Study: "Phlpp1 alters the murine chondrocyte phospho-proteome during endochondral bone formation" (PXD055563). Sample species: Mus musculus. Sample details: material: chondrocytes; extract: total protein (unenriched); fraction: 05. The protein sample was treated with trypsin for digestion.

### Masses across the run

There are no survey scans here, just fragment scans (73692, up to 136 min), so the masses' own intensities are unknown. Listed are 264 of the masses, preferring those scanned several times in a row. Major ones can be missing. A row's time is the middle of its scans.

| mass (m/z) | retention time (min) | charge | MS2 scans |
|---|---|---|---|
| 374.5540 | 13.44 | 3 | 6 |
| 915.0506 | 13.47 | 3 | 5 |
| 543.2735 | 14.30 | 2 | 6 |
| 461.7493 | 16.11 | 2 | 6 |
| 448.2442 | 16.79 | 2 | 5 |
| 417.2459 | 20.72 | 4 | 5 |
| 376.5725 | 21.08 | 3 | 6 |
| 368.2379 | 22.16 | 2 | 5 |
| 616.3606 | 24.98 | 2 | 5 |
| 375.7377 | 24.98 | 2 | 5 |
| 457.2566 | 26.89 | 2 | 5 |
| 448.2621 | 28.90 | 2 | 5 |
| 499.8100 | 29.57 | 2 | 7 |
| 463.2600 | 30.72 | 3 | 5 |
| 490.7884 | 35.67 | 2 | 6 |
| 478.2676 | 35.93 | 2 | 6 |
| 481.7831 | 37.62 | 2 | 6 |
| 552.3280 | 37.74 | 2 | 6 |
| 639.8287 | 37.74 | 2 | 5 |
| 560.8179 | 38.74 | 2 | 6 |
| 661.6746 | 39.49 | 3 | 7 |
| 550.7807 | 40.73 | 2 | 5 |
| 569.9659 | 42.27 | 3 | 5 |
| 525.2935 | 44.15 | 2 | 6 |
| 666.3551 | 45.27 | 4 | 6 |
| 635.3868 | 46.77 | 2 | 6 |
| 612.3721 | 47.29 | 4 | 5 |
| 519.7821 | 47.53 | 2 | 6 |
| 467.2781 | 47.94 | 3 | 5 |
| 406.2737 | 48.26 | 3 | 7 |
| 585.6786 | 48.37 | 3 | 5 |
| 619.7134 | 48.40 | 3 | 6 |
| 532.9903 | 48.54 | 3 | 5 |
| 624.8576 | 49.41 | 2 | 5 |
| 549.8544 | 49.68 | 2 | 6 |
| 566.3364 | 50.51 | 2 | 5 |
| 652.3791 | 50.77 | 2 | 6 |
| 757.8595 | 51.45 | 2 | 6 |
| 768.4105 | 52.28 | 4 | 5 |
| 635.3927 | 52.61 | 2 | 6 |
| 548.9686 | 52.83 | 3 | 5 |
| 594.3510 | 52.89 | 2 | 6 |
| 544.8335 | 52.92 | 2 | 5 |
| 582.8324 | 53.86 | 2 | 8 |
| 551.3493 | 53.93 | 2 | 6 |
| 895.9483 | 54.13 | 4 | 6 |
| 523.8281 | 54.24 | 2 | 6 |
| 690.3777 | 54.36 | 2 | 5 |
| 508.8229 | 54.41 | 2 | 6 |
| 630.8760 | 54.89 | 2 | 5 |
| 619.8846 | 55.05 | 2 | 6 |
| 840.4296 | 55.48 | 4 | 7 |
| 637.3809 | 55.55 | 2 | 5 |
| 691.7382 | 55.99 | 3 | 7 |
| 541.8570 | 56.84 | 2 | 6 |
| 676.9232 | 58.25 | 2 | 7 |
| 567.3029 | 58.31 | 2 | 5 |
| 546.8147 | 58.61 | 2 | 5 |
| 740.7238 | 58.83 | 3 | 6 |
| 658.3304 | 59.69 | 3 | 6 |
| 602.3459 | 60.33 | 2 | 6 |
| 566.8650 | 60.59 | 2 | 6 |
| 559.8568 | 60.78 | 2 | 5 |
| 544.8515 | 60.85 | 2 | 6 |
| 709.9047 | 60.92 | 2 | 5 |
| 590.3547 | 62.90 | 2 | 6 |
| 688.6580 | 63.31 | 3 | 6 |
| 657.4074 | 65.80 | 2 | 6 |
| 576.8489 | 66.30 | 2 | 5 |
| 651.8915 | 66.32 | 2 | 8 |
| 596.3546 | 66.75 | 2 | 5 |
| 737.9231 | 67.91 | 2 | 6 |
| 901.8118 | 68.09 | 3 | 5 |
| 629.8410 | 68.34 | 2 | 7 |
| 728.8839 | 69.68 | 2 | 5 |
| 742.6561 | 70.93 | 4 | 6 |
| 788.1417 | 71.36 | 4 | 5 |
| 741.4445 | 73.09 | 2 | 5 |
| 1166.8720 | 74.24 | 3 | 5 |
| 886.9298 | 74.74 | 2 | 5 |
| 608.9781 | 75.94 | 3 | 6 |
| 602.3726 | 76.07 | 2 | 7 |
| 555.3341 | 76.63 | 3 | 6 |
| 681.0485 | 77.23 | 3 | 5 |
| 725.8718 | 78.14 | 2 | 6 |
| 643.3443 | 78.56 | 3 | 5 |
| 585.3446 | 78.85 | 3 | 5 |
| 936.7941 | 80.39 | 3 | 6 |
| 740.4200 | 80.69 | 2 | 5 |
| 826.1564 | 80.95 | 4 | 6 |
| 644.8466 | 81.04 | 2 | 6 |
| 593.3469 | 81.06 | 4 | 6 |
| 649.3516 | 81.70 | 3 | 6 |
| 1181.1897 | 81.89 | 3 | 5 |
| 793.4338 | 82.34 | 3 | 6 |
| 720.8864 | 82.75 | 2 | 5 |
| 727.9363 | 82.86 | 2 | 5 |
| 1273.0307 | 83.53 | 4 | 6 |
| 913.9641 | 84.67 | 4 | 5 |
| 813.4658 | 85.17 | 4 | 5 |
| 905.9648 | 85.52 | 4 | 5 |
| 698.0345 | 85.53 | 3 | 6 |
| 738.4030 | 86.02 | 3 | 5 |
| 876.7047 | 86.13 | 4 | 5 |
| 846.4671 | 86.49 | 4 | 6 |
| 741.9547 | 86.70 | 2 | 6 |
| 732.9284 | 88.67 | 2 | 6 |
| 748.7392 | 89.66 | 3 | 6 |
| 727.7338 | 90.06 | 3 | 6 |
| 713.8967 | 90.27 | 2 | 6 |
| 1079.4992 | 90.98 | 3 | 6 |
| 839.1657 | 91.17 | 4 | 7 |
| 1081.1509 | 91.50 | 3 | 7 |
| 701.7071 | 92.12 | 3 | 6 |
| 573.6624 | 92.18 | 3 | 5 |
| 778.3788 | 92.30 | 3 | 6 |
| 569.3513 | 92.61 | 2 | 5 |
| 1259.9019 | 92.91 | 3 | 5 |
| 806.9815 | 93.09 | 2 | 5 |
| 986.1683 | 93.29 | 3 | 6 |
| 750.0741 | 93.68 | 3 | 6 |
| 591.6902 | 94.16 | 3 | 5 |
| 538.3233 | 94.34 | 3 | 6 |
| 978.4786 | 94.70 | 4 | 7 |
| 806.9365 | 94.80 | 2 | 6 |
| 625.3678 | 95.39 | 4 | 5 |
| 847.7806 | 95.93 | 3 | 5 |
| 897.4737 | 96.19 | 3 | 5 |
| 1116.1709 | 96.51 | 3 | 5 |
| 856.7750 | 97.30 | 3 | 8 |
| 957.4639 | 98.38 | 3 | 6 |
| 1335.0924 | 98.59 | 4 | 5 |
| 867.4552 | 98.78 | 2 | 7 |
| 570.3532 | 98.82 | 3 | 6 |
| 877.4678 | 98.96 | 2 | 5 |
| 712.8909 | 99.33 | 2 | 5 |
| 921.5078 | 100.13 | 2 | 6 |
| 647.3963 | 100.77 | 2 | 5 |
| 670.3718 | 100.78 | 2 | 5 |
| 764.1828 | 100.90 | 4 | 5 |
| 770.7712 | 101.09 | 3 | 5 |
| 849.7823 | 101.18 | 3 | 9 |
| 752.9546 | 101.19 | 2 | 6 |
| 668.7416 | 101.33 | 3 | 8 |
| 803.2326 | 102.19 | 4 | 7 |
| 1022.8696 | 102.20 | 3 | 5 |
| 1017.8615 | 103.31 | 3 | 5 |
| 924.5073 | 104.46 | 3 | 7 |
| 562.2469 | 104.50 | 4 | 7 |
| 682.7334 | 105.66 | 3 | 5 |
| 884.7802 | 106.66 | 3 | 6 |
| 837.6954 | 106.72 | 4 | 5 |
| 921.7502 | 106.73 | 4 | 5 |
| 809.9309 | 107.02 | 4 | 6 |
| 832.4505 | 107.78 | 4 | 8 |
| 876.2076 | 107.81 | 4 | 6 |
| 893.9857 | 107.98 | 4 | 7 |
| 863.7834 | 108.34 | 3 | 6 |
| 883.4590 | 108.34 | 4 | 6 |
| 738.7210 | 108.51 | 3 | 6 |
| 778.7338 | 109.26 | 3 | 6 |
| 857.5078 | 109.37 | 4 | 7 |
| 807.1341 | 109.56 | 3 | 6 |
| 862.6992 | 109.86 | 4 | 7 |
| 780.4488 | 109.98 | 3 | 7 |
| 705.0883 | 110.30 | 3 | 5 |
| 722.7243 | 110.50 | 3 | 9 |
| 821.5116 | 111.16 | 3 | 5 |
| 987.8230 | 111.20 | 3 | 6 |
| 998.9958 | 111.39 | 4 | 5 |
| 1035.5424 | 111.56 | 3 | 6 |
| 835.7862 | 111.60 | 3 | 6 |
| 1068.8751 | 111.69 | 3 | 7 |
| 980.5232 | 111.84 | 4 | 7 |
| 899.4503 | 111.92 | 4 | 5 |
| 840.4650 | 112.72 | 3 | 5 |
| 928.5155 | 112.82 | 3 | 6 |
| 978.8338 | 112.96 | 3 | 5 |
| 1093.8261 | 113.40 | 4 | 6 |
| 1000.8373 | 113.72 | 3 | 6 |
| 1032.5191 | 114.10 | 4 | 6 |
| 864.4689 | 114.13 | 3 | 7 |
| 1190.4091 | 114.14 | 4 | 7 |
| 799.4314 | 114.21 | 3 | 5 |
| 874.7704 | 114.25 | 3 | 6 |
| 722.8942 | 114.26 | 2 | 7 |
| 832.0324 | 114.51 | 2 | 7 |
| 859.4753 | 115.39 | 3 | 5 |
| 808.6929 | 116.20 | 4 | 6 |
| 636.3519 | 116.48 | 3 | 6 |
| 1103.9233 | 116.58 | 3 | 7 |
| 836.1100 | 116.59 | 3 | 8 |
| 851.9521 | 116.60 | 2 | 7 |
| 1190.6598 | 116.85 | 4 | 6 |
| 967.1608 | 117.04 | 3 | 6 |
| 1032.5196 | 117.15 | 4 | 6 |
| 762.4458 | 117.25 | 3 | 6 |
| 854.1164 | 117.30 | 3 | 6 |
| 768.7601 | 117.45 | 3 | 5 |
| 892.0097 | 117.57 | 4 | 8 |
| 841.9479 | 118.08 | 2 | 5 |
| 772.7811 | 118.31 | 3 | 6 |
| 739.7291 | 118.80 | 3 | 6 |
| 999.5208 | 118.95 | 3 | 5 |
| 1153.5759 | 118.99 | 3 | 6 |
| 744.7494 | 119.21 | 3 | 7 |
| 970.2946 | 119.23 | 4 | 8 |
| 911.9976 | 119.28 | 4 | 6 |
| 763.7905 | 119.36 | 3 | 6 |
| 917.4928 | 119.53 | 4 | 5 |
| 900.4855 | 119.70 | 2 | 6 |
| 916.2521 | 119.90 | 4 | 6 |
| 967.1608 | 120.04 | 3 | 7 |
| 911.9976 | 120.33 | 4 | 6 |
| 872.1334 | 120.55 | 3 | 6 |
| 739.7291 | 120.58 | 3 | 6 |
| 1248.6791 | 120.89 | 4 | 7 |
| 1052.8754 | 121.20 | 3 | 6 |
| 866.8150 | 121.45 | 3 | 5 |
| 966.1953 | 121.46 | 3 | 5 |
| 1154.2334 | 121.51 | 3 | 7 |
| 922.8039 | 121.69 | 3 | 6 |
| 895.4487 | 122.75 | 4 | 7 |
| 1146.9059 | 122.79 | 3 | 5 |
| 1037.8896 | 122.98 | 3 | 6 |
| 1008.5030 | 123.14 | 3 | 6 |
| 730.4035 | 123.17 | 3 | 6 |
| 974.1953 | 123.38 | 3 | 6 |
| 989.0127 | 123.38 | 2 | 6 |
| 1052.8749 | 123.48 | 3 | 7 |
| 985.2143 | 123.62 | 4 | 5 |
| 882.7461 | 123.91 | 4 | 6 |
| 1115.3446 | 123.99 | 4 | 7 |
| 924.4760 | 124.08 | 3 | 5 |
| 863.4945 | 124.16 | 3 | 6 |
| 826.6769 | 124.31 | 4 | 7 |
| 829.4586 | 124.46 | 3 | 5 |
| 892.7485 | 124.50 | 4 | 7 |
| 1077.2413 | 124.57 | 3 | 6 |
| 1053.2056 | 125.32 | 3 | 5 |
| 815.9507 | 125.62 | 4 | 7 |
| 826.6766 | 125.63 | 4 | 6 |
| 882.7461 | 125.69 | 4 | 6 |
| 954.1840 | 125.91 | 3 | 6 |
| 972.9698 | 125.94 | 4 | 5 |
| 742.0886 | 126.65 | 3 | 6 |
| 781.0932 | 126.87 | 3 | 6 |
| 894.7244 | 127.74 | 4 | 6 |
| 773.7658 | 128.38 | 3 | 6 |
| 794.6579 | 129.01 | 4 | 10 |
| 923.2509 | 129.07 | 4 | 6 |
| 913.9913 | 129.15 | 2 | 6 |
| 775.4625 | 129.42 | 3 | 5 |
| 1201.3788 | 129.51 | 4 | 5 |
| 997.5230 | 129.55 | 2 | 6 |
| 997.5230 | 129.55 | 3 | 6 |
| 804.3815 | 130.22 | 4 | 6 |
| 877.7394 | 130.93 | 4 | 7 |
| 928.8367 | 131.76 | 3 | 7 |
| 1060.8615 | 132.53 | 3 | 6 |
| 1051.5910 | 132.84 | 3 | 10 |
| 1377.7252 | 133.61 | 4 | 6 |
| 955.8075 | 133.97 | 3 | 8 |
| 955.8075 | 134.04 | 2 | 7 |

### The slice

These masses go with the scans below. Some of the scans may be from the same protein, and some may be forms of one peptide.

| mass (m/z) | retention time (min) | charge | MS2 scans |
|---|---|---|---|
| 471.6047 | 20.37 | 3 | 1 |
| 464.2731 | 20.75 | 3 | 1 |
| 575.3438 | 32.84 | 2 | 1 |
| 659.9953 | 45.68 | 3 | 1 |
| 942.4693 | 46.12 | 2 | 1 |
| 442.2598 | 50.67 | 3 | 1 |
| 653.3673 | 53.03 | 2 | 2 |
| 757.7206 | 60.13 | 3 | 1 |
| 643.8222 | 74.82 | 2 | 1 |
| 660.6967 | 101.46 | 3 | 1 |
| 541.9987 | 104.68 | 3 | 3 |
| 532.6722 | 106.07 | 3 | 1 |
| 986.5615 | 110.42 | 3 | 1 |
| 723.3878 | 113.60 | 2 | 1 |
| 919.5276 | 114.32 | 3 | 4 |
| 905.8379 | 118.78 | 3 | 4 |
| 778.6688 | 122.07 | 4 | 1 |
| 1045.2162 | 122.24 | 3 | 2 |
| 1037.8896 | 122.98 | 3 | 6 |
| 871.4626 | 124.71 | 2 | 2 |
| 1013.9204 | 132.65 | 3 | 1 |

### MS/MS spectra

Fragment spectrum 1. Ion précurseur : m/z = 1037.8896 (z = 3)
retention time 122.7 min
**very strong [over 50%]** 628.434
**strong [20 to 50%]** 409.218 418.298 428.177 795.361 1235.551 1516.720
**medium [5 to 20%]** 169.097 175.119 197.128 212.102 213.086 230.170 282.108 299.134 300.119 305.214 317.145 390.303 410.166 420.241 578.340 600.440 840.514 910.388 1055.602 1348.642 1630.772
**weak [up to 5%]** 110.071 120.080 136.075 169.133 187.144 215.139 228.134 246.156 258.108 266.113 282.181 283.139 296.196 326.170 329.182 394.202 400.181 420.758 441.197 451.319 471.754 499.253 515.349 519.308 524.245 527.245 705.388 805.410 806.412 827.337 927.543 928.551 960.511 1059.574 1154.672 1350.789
Shortlist:
1. (+304.21)-LPIPDSQVLTINPALPVEDAAEDYAR (confidence 99%)
From: 6-phosphogluconolactonase (Pgls, Q9CQ60)
Peaks accounted for:
* 175.119 = y1
* 246.156 = y2
* 409.218 = y3
* 524.245 = y4
* 795.361 = y7
* 910.388 = y8
* 1235.551 = y11
* 1348.642 = y12
* 1516.720 = y14
* 1630.772 = y15
* 418.298 = b1
* 515.349 = b2
* 628.434 = b3
* 840.514 = b5
* 927.543 = b6
* 1055.602 = b7
* 1154.672 = b8
* 1350.789 = b10-H2O
* 390.303 = a1
* 600.440 = a3
* 169.097 = internal-PA
* 169.133 = internal-PV-CO
* 187.144 = internal-LT-CO
* 197.128 = internal-PV
* 212.102 = internal-NP
* 213.086 = internal-PD
* 215.139 = internal-LT
* 228.134 = internal-QV
* 258.108 = internal-DAA
* 282.108 = internal-PDS-H2O
* 282.181 = internal-PAL
* 283.139 = internal-NPA
* 300.119 = internal-PDS
* 326.170 = internal-IPD
* 329.182 = internal-TIN
* 428.177 = internal-PDSQ
* 441.197 = internal-PVED
* 527.245 = internal-PDSQV
* 136.075 = Y immonium
* 305.214 = cleaved tag
* 928.551 = b6 M+1

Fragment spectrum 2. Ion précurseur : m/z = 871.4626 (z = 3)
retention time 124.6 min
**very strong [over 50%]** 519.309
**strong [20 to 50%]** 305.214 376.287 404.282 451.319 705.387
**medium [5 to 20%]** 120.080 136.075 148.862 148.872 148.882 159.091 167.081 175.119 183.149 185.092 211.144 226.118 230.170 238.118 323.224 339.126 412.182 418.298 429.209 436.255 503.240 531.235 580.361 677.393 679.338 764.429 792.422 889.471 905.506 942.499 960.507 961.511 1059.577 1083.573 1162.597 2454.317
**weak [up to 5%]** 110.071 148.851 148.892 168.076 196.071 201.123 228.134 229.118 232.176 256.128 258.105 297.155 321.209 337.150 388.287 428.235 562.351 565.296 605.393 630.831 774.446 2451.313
Shortlist:
1. (+304.21)-MENILSGNPLLNLTGPSQPQAN (confidence 90%)
From: Spliceosome-associated protein CWC15 homolog (Cwc15, Q9JHS9)
Peaks accounted for:
* 429.209 = y4
* 436.255 = b1
* 565.296 = b2
* 679.338 = b3
* 792.422 = b4
* 905.506 = b5
* 412.182 = y4-NH3
* 764.429 = a4
* 305.214 = cleaved tag

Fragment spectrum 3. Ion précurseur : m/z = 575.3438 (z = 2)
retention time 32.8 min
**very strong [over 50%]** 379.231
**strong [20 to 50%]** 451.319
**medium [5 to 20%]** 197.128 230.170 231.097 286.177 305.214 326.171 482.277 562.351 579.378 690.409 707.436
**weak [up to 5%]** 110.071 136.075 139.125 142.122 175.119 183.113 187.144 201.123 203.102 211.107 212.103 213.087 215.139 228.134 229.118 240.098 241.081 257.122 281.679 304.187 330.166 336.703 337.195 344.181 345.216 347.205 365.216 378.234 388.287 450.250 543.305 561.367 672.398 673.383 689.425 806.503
Shortlist:
1. ITEVQQK(+304.21) (confidence 99%)
From: Exosome complex component RRP4 (Exosc2, Q8VBV3)
Peaks accounted for:
* 451.319 = y1
* 579.378 = y2
* 707.436 = y3
* 806.503 = y4
* 215.139 = b2
* 344.181 = b3
* 561.367 = y2-H2O
* 562.351 = y2-NH3
* 689.425 = y3-H2O
* 690.409 = y3-NH3
* 197.128 = b2-H2O
* 326.171 = b3-H2O
* 187.144 = a2
* 330.166 = internal-TEV
* 305.214 = cleaved tag

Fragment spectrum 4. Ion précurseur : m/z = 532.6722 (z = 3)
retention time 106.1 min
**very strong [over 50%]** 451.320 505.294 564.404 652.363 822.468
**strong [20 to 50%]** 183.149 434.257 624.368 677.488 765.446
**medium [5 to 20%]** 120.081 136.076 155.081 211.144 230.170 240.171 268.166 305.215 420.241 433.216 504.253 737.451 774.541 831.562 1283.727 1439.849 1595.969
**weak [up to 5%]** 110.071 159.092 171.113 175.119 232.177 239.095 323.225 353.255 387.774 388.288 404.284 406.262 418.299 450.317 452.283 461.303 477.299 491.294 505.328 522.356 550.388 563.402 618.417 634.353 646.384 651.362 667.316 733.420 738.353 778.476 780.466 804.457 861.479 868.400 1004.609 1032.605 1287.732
Shortlist:
1. (+304.21)-EAFLGPILK(+304.21) (confidence 99%)
From: Nucleolar complex protein 2 homolog (Noc2l, Q9WV70)
Peaks accounted for:
* 451.320 = y1
* 564.404 = y2
* 677.488 = y3
* 774.541 = y4
* 387.774 = y4 2+
* 831.562 = y5
* 434.257 = b1
* 505.294 = b2
* 652.363 = b3
* 765.446 = b4
* 822.468 = b5
* 1032.605 = b7
* 634.353 = b3-H2O
* 804.457 = b5-H2O
* 406.262 = a1
* 477.299 = a2
* 624.368 = a3
* 737.451 = a4
* 1004.609 = a7
* 155.081 = internal-GP
* 171.113 = internal-LG
* 183.149 = internal-PI-CO
* 211.144 = internal-PI
* 268.166 = internal-LGP
* 120.081 = F immonium
* 305.215 = cleaved tag

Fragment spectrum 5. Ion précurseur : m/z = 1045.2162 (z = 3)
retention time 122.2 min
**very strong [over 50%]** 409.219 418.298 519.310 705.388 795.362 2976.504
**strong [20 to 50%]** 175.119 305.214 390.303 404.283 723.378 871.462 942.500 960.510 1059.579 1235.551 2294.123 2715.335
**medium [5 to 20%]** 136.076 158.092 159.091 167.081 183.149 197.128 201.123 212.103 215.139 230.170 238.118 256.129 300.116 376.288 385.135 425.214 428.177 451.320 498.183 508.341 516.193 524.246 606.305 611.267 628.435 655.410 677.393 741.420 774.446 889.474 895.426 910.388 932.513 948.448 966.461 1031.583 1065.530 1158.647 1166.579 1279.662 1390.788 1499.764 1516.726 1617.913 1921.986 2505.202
Shortlist:
1. (+304.21)-LPIPDSQVLTINPALPVEDAAEDYAR, carrying a sodium ion in place of a proton (+21.982 Da) at an undetermined site (confidence 40%)
2. other (confidence 60%)
From: 6-phosphogluconolactonase (Pgls, Q9CQ60), if the peptide is right
Peaks accounted for:
* 175.119 = y1
* 409.219 = y3
* 524.246 = y4
* 795.362 = y7
* 910.388 = y8
* 1235.551 = y11
* 1516.726 = y14
* 418.298 = b1
* 628.435 = b3
* 1390.788 = b10
* 1617.913 = b12
* 158.092 = y1-NH3
* 1059.579 = b7-H2O
* 1158.647 = b8-H2O
* 390.303 = a1
* 136.076 = Y immonium
* 305.214 = cleaved tag

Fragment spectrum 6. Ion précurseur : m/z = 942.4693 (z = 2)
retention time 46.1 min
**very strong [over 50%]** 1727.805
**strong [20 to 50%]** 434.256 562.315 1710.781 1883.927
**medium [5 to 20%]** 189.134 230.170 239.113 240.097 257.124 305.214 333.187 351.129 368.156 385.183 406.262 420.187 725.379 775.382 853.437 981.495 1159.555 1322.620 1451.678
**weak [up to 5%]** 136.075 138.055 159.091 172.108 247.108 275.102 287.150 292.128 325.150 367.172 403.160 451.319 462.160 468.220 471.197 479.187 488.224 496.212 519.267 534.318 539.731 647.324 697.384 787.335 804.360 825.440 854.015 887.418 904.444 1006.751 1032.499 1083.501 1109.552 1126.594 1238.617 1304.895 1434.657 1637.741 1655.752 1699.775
Shortlist:
1. (+304.21)-EQYQQQQQWGSR(+14.02) (confidence 90%)
From: Heterogeneous nuclear ribonucleoprotein D0 (Hnrnpd, Q60668)
Peaks accounted for:
* 189.134 = y1
* 333.187 = y3
* 519.267 = y4
* 647.324 = y5
* 775.382 = y6
* 1159.555 = y9
* 1322.620 = y10
* 434.256 = b1
* 562.315 = b2
* 725.379 = b3
* 853.437 = b4
* 981.495 = b5
* 1109.552 = b6
* 172.108 = y1-NH3
* 406.262 = a1
* 534.318 = a2
* 697.384 = a3
* 825.440 = a4
* 1883.927 = prec
* 385.183 = internal-QQQ
* 420.187 = internal-QYQ
* 136.075 = Y immonium
* 159.091 = W immonium
* 305.214 = cleaved tag

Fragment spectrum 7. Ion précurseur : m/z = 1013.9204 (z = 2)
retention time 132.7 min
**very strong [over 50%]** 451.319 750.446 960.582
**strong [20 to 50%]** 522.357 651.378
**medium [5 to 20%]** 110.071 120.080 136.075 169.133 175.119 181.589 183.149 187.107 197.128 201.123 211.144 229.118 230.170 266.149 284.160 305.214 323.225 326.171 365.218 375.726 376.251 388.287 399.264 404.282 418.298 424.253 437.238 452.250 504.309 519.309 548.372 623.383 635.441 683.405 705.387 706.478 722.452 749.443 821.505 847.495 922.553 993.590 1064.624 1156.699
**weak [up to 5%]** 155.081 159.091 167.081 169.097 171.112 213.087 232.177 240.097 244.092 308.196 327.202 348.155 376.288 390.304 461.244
Shortlist: no confident match

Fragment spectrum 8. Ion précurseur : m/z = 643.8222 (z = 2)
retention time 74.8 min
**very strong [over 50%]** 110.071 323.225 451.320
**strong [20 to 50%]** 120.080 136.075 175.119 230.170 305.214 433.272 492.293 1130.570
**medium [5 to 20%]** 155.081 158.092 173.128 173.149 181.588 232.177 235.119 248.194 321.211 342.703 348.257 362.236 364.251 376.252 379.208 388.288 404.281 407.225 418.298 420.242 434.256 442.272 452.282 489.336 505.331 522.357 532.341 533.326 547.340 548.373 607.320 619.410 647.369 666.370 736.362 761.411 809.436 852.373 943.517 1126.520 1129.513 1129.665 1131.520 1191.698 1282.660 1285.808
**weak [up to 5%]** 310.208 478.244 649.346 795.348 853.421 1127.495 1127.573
Shortlist:
1. (+304.21)-MDEDGFLR (confidence 99%)
From: Teneurin-4 (Tenm4, Q3UHK6) (or a close relative)
Peaks accounted for:
* 175.119 = y1
* 492.293 = y4
* 607.320 = y5
* 736.362 = y6
* 795.348 = b4
* 852.373 = b5
* 158.092 = y1-NH3
* 120.080 = F immonium
* 305.214 = cleaved tag

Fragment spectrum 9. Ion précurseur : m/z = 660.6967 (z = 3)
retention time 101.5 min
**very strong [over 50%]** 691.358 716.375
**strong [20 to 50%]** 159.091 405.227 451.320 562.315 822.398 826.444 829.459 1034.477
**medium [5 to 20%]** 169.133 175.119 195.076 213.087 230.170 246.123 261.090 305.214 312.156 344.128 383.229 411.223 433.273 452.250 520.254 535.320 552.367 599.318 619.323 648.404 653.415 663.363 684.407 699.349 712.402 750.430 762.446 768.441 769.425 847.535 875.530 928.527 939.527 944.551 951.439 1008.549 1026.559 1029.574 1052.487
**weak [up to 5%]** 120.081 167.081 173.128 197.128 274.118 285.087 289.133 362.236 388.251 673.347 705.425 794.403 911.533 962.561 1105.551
Shortlist:
1. (+304.21)-M(+15.99)FIGGLSWDTTK(+304.21) (confidence 99%)
From: Heterogeneous nuclear ribonucleoprotein D0 (Hnrnpd, Q60668)
Peaks accounted for:
* 451.320 = y1
* 552.367 = y2
* 653.415 = y3
* 768.441 = y4
* 452.250 = b1
* 599.318 = b2
* 712.402 = b3
* 769.425 = b4
* 826.444 = b5
* 939.527 = b6
* 1026.559 = b7
* 750.430 = y4-H2O
* 535.320 = b2-CH4SO
* 648.404 = b3-CH4SO
* 705.425 = b4-CH4SO
* 762.446 = b5-CH4SO
* 875.530 = b6-CH4SO
* 962.561 = b7-CH4SO
* 1008.549 = b7-H2O
* 684.407 = a3
* 911.533 = a6
* 120.081 = F immonium
* 159.091 = W immonium
* 305.214 = cleaved tag
Probable second peptide in the scan: (+304.21)-GAEEMETVIPVDVMR, 3+, precursor 660.67. Ions: y1 175.119, y3 405.227, b2 433.273, y4 520.254, b3 562.315, y5 619.323, b4 691.358, y6 716.375, b5 822.398, y7 829.459, y8 928.527, b6 951.439, y9 1029.574, b7 1052.487

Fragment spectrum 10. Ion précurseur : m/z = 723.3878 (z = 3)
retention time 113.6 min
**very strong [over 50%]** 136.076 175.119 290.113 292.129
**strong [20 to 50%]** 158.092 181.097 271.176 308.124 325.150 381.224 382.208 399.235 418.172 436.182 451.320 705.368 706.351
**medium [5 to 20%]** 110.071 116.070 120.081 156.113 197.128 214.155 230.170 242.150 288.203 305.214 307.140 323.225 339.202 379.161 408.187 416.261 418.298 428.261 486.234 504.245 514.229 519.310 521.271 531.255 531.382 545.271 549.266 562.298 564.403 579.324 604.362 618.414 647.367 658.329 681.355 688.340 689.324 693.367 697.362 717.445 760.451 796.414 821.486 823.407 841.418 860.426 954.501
Shortlist:
1. (+304.21)-MGGFGSIIQLYPGDGPVR (confidence 90%)
From: tRNA (adenine(58)-N(1))-methyltransferase non-catalytic subunit TRM6 (Trmt6, Q8CE96)
Peaks accounted for:
* 175.119 = y1
* 428.261 = y4
* 860.426 = y8
* 697.362 = b4
* 841.418 = b6
* 954.501 = b7
* 158.092 = y1-NH3
* 823.407 = b6-H2O
* 292.129 = internal-FGS
* 120.081 = F immonium
* 136.076 = Y immonium
* 305.214 = cleaved tag

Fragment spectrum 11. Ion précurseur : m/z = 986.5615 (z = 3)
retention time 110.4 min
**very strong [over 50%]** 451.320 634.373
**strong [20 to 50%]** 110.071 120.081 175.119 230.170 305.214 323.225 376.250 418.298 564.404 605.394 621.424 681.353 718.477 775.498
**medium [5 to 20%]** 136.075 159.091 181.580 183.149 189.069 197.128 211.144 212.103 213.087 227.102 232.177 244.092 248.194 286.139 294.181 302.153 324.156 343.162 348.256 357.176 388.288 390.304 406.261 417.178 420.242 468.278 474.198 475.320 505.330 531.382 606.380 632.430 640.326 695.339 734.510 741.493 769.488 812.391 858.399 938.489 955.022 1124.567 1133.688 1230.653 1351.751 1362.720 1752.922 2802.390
Shortlist:
1. (+304.21)-TVEPPESSVPPVTSIGIDNLGLK(+304.21) (confidence 90%)
From: Solute carrier family 35 member F2 (Slc35f2, Q7TML3)
Peaks accounted for:
* 451.320 = y1
* 564.404 = y2
* 621.424 = y3
* 734.510 = y4
* 1133.688 = y8
* 406.261 = b1
* 505.330 = b2
* 634.373 = b3
* 1230.653 = b9
* 606.380 = a3
* 286.139 = internal-GID
* 294.181 = internal-VPP
* 324.156 = internal-EPP
* 343.162 = internal-IDN
* 305.214 = cleaved tag

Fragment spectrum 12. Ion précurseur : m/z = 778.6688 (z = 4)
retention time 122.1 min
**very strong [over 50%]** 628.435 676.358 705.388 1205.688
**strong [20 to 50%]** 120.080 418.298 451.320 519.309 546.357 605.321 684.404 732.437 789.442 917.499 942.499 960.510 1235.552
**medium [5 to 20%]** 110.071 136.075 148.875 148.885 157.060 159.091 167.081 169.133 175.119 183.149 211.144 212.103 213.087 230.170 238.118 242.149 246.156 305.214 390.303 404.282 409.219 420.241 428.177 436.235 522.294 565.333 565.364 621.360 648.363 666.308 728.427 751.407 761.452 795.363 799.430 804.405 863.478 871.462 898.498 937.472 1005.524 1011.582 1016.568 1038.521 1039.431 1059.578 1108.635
The same neutral mass as scan 1, at another charge. Recurring here: scan 1's b1, b3, y1, y2, y3, y7 and y11.
Shortlist:
1. (+304.21)-LPIPDSQVLTINPALPVEDAAEDYAR (confidence 90%)
From: 6-phosphogluconolactonase (Pgls, Q9CQ60)
Peaks accounted for:
* 175.119 = y1
* 246.156 = y2
* 409.219 = y3
* 795.363 = y7
* 1039.431 = y9
* 1235.552 = y11
* 418.298 = b1
* 628.435 = b3
* 666.308 = y12-NH3 2+
* 390.303 = a1
* 136.075 = Y immonium
* 305.214 = cleaved tag

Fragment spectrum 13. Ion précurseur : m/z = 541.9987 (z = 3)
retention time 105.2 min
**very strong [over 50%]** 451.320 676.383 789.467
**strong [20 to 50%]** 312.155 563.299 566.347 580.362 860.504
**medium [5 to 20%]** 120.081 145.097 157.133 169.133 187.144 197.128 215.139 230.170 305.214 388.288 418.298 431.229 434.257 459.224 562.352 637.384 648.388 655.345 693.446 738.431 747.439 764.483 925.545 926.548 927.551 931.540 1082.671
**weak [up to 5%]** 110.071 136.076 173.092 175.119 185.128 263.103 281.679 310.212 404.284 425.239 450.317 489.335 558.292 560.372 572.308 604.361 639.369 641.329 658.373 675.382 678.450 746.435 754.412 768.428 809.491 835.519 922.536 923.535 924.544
Shortlist:
1. (+304.21)-EEILAALEK(+304.21) (confidence 99%)
From: Prosaposin (Psap, Q61207)
Peaks accounted for:
* 451.320 = y1
* 580.362 = y2
* 693.446 = y3
* 764.483 = y4
* 835.519 = y5
* 434.257 = b1
* 563.299 = b2
* 676.383 = b3
* 789.467 = b4
* 860.504 = b5
* 931.540 = b6
* 562.352 = y2-H2O
* 281.679 = y2-H2O 2+
* 658.373 = b3-H2O
* 648.388 = a3
* 157.133 = internal-LA-CO
* 185.128 = internal-LA
* 305.214 = cleaved tag

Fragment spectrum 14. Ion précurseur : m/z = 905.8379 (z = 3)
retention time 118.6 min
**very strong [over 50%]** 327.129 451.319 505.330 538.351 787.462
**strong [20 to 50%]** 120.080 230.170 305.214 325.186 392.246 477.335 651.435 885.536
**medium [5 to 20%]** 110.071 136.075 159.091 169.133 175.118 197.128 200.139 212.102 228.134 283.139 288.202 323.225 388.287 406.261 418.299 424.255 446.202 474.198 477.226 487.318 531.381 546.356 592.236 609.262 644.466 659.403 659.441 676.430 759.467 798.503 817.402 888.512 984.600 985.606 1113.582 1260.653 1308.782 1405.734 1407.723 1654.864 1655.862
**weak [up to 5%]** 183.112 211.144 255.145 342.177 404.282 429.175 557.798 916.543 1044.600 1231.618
Shortlist:
1. (+304.21)-SIPGQPNDFFPVQVSFISK(+304.21) (confidence 99%)
From: Coatomer subunit delta (Arcn1, Q5XJY5)
Peaks accounted for:
* 451.319 = y1
* 538.351 = y2
* 651.435 = y3
* 798.503 = y4
* 885.536 = y5
* 984.600 = y6
* 1308.782 = y9
* 392.246 = b1
* 505.330 = b2
* 659.403 = b4
* 787.462 = b5
* 1113.582 = b8
* 1260.653 = b9
* 1407.723 = b10
* 487.318 = b2-H2O
* 477.335 = a2
* 759.467 = a5
* 169.133 = internal-PV-CO
* 197.128 = internal-PV
* 200.139 = internal-VQ-CO
* 211.144 = internal-IP
* 212.102 = internal-PN
* 228.134 = internal-VQ
* 283.139 = internal-PGQ
* 325.186 = internal-PVQ
* 327.129 = internal-PND
* 424.255 = internal-PVQV
* 474.198 = internal-PNDF
* 609.262 = internal-PGQPND
* 120.080 = F immonium
* 305.214 = cleaved tag
* 985.606 = y6 M+1

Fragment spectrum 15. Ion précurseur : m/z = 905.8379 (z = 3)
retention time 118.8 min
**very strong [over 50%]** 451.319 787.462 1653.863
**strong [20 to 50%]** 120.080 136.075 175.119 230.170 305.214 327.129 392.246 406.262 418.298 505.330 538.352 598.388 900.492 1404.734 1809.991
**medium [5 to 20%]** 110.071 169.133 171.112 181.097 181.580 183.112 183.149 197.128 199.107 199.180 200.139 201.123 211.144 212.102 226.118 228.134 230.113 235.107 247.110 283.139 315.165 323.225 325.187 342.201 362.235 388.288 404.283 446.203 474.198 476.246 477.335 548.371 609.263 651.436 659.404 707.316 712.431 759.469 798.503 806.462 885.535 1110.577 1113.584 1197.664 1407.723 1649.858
The same precursor as scan 14 and at about the same time. Shared peaks include that scan's b5, b8, b10, y1, y2, y3, y4 and y5.
Shortlist:
1. (+304.21)-SIPGQPNDFFPVQVSFISK(+304.21) (confidence 99%)
From: Coatomer subunit delta (Arcn1, Q5XJY5)
Peaks accounted for:
* 451.319 = y1
* 538.352 = y2
* 651.436 = y3
* 798.503 = y4
* 885.535 = y5
* 392.246 = b1
* 505.330 = b2
* 659.404 = b4
* 787.462 = b5
* 1113.584 = b8
* 1407.723 = b10
* 477.335 = a2
* 759.469 = a5
* 283.139 = internal-PGQ
* 315.165 = internal-QVS
* 325.187 = internal-PVQ
* 327.129 = internal-PND
* 474.198 = internal-PNDF
* 609.263 = internal-PGQPND
* 120.080 = F immonium
* 305.214 = cleaved tag

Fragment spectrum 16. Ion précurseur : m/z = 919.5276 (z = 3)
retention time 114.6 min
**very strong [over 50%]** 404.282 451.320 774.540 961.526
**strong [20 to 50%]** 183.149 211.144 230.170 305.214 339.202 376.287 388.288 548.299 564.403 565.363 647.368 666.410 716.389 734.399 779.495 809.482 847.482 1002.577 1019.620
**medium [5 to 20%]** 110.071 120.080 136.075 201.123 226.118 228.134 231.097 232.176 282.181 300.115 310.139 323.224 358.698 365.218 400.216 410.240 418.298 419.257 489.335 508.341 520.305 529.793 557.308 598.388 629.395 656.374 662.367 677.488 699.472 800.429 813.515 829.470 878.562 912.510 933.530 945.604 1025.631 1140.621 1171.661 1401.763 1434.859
Shortlist:
1. (+304.21)-NEVSLNPLPLATEEGNPLLK(+304.21) (confidence 99%)
From: Neutral amino acid transporter B(0) (Slc1a5, P51912)
Peaks accounted for:
* 451.320 = y1
* 564.403 = y2
* 677.488 = y3
* 774.540 = y4
* 945.604 = y6
* 419.257 = b1
* 548.299 = b2
* 647.368 = b3
* 734.399 = b4
* 847.482 = b5
* 961.526 = b6
* 1171.661 = b8
* 716.389 = b4-H2O
* 829.470 = b5-H2O
* 520.305 = a2
* 933.530 = a6
* 282.181 = internal-PLA
* 305.214 = cleaved tag

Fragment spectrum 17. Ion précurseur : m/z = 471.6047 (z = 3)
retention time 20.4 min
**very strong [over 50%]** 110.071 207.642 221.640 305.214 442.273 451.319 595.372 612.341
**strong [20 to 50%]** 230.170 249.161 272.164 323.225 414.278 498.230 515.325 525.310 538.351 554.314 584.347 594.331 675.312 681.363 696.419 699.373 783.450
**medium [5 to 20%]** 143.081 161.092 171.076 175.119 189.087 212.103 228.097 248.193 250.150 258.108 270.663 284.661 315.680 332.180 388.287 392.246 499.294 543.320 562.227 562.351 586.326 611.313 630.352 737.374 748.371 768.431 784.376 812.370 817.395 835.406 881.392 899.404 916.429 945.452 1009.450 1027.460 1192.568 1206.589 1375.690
Shortlist:
1. (+304.21)-HTSSTGSK(+304.21) (confidence 99%)
From: Calpastatin (Cast, P51125)
Peaks accounted for:
* 451.319 = y1
* 538.351 = y2
* 595.372 = y3
* 696.419 = y4
* 783.450 = y5
* 442.273 = b1
* 221.640 = b1 2+
* 543.320 = b2
* 272.164 = b2 2+
* 630.352 = b3
* 315.680 = b3 2+
* 525.310 = b2-H2O
* 612.341 = b3-H2O
* 699.373 = b4-H2O
* 414.278 = a1
* 515.325 = a2
* 161.092 = internal-TS-CO
* 171.076 = internal-TS-H2O
* 189.087 = internal-TS
* 110.071 = H immonium
* 305.214 = cleaved tag

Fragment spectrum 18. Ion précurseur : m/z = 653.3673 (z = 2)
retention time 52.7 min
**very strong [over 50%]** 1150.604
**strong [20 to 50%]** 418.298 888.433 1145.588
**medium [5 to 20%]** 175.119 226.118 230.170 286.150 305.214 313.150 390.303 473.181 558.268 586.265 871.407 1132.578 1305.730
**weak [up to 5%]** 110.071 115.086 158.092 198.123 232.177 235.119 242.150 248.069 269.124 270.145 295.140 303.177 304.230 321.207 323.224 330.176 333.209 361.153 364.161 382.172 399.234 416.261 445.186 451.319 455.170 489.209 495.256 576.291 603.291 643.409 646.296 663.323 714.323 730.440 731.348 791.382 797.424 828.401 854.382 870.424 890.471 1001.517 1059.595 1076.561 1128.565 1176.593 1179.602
Shortlist:
1. (+304.21)-IPQSC(+57.02)IQR (confidence 99%)
From: Neutral amino acid transporter B(0) (Slc1a5, P51912)
Peaks accounted for:
* 175.119 = y1
* 303.177 = y2
* 416.261 = y3
* 576.291 = y4
* 663.323 = y5
* 791.382 = y6
* 888.433 = y7
* 418.298 = b1
* 643.409 = b3
* 730.440 = b4
* 890.471 = b5
* 158.092 = y1-NH3
* 286.150 = y2-NH3
* 399.234 = y3-NH3
* 646.296 = y5-NH3
* 870.424 = y7-H2O
* 871.407 = y7-NH3
* 390.303 = a1
* 1305.730 = prec
* 295.140 = internal-PQS-H2O
* 313.150 = internal-PQS
* 361.153 = internal-SC(+57.02)I
* 473.181 = internal-PQSC(+57.02)
* 489.209 = internal-QSC(+57.02)I
* 586.265 = internal-PQSC(+57.02)I
* 714.323 = internal-PQSC(+57.02)IQ
* 305.214 = cleaved tag

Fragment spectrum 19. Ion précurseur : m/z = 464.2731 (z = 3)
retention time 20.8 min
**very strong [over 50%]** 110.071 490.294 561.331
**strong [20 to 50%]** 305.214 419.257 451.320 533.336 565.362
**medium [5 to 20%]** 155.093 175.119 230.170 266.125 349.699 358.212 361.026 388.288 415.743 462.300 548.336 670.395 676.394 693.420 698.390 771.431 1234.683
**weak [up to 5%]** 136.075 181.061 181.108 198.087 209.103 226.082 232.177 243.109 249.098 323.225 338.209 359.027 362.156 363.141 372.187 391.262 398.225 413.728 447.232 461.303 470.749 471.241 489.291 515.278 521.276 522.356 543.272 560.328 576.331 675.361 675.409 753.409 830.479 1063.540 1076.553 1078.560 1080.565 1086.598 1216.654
Shortlist:
1. (+304.21)-NAAHQNK(+304.21) (confidence 99%)
From: Protein deacetylase HDAC6 (Hdac6, Q9Z2V5)
Peaks accounted for:
* 451.320 = y1
* 565.362 = y2
* 693.420 = y3
* 830.479 = y4
* 415.743 = y4 2+
* 419.257 = b1
* 490.294 = b2
* 561.331 = b3
* 698.390 = b4
* 349.699 = b4 2+
* 413.728 = b5 2+
* 470.749 = b6 2+
* 548.336 = y2-NH3
* 675.409 = y3-H2O
* 676.394 = y3-NH3
* 391.262 = a1
* 462.300 = a2
* 533.336 = a3
* 670.395 = a4
* 181.108 = internal-AH-CO
* 209.103 = internal-AH
* 243.109 = internal-QN
* 266.125 = internal-HQ
* 110.071 = H immonium
* 305.214 = cleaved tag

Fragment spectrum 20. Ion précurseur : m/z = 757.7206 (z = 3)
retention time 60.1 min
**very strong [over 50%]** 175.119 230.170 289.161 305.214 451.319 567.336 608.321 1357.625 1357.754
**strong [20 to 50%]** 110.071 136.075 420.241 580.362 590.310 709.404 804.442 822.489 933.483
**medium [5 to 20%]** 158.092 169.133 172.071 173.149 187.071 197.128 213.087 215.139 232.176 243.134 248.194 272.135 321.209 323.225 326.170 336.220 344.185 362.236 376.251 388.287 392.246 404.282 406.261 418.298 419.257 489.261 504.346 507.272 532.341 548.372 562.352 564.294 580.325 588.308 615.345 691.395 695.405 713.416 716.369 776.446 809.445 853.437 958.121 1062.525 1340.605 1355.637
Shortlist:
1. (+304.21)-DSTPVEESNGELEEK(+304.21) (confidence 99%)
From: tRNA (adenine(58)-N(1))-methyltransferase non-catalytic subunit TRM6 (Trmt6, Q8CE96)
Peaks accounted for:
* 451.319 = y1
* 580.362 = y2
* 709.404 = y3
* 822.489 = y4
* 420.241 = b1
* 507.272 = b2
* 608.321 = b3
* 804.442 = b5
* 933.483 = b6
* 1062.525 = b7
* 562.352 = y2-H2O
* 691.395 = y3-H2O
* 489.261 = b2-H2O
* 590.310 = b3-H2O
* 392.246 = a1
* 580.325 = a3
* 776.446 = a5
* 326.170 = internal-PVE
* 305.214 = cleaved tag

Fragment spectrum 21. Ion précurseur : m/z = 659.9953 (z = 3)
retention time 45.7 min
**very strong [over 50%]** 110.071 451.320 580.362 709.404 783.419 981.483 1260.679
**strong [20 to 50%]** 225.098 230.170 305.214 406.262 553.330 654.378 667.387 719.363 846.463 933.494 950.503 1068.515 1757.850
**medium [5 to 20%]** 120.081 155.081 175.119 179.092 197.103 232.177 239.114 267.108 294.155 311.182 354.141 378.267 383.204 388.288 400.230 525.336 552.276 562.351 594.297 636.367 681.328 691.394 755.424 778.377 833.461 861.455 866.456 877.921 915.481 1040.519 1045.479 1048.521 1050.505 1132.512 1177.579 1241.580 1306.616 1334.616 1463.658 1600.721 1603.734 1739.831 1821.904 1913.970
Shortlist:
1. (+304.21)-TFTEM(+15.99)DSHEEK(+304.21) (confidence 99%)
From: Coatomer subunit delta (Arcn1, Q5XJY5)
Peaks accounted for:
* 451.320 = y1
* 580.362 = y2
* 709.404 = y3
* 846.463 = y4
* 933.494 = y5
* 1048.521 = y6
* 406.262 = b1
* 553.330 = b2
* 654.378 = b3
* 783.419 = b4
* 1045.479 = b6
* 1132.512 = b7
* 562.351 = y2-H2O
* 691.394 = y3-H2O
* 915.481 = y5-H2O
* 636.367 = b3-H2O
* 866.456 = b5-CH4SO
* 981.483 = b6-CH4SO
* 1068.515 = b7-CH4SO
* 1334.616 = b9-CH4SO
* 1463.658 = b10-CH4SO
* 378.267 = a1
* 525.336 = a2
* 755.424 = a4
* 197.103 = internal-SH-CO
* 225.098 = internal-SH
* 239.114 = internal-HE-CO
* 267.108 = internal-HE
* 354.141 = internal-SHE
* 110.071 = H immonium
* 120.081 = F immonium
* 305.214 = cleaved tag

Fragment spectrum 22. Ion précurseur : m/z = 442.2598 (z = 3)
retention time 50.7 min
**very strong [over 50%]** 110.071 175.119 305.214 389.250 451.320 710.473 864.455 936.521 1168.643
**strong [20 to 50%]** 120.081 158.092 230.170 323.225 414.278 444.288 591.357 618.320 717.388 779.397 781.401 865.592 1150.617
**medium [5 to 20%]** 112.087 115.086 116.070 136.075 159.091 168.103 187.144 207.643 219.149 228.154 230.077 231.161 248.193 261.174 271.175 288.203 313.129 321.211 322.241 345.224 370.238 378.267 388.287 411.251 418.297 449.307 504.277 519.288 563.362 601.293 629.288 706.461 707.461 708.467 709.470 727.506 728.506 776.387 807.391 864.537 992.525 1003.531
Shortlist:
1. (+304.21)-RFVNDTLR (confidence 99%)
From: Spliceosome-associated protein CWC15 homolog (Cwc15, Q9JHS9)
Peaks accounted for:
* 175.119 = y1
* 288.203 = y2
* 389.250 = y3
* 504.277 = y4
* 618.320 = y5
* 717.388 = y6
* 864.455 = y7
* 231.161 = b1 2+
* 411.251 = b4 2+
* 936.521 = b5
* 519.288 = b6 2+
* 158.092 = y1-NH3
* 271.175 = y2-NH3
* 601.293 = y5-NH3
* 591.357 = b2-NH3
* 345.224 = b3-H2O 2+
* 112.087 = R-NH3 immonium
* 120.081 = F immonium
* 305.214 = cleaved tag

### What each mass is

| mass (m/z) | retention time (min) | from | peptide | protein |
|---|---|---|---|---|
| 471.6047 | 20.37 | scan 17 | (+304.21)-HTSSTGSK(+304.21) | Cast |
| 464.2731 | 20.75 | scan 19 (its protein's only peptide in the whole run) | (+304.21)-NAAHQNK(+304.21) | Hdac6 (rests on one peptide) |
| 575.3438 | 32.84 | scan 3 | ITEVQQK(+304.21) | Exosc2 |
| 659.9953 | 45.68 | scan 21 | (+304.21)-TFTEM(+15.99)DSHEEK(+304.21) | Arcn1 |
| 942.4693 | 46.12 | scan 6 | (+304.21)-EQYQQQQQWGSR(+14.02) | Hnrnpd |
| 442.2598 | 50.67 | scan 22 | (+304.21)-RFVNDTLR | Cwc15 |
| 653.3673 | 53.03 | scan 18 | (+304.21)-IPQSC(+57.02)IQR | Slc1a5 |
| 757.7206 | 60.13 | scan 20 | (+304.21)-DSTPVEESNGELEEK(+304.21) | Trmt6 |
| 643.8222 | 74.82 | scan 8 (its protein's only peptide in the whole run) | (+304.21)-MDEDGFLR | Tenm4 (or a close relative) (rests on one peptide) |
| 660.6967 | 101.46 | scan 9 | (+304.21)-M(+15.99)FIGGLSWDTTK(+304.21) | Hnrnpd |
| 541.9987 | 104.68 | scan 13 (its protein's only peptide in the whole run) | (+304.21)-EEILAALEK(+304.21) | Psap (rests on one peptide) |
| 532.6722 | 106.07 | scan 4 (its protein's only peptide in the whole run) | (+304.21)-EAFLGPILK(+304.21) | Noc2l (rests on one peptide) |
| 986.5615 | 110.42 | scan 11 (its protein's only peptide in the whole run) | (+304.21)-TVEPPESSVPPVTSIGIDNLGLK(+304.21) | Slc35f2 (rests on one peptide) |
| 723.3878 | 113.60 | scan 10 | (+304.21)-MGGFGSIIQLYPGDGPVR | Trmt6 |
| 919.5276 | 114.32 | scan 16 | (+304.21)-NEVSLNPLPLATEEGNPLLK(+304.21) | Slc1a5 |
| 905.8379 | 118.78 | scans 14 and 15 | (+304.21)-SIPGQPNDFFPVQVSFISK(+304.21) | Arcn1 |
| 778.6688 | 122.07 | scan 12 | (+304.21)-LPIPDSQVLTINPALPVEDAAEDYAR | Pgls |
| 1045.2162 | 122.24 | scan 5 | (+304.21)-LPIPDSQVLTINPALPVEDAAEDYAR + a sodium ion in place of a proton (+21.982 Da) (site open) (only a guess) | Pgls, if the peptide is right |
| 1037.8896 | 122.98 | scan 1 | (+304.21)-LPIPDSQVLTINPALPVEDAAEDYAR | Pgls |
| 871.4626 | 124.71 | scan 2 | (+304.21)-MENILSGNPLLNLTGPSQPQAN | Cwc15 |
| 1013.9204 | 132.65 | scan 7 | no label | - |

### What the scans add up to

- Scans 2 and 22: 2 peptides of Spliceosome-associated protein CWC15 homolog (Cwc15, Q9JHS9). These scans cover residues 160-181 and 209-216 of its 229 residues.
- Scans 6 and 9: 2 peptides of Heterogeneous nuclear ribonucleoprotein D0 (Hnrnpd, Q60668). These scans cover residues 99-110 and 261-272 of its 355 residues.
- Scans 10 and 20: 2 peptides of tRNA (adenine(58)-N(1))-methyltransferase non-catalytic subunit TRM6 (Trmt6, Q8CE96). These scans cover residues 222-239 and 282-296 of its 497 residues.
- Scans 14, 15 and 21: 2 peptides of Coatomer subunit delta (Arcn1, Q5XJY5). These scans cover residues 132-142 and 457-475 of its 511 residues.
- Scans 16 and 18: 2 peptides of Neutral amino acid transporter B(0) (Slc1a5, P51912). These scans cover residues 218-225 and 515-534 of its 553 residues.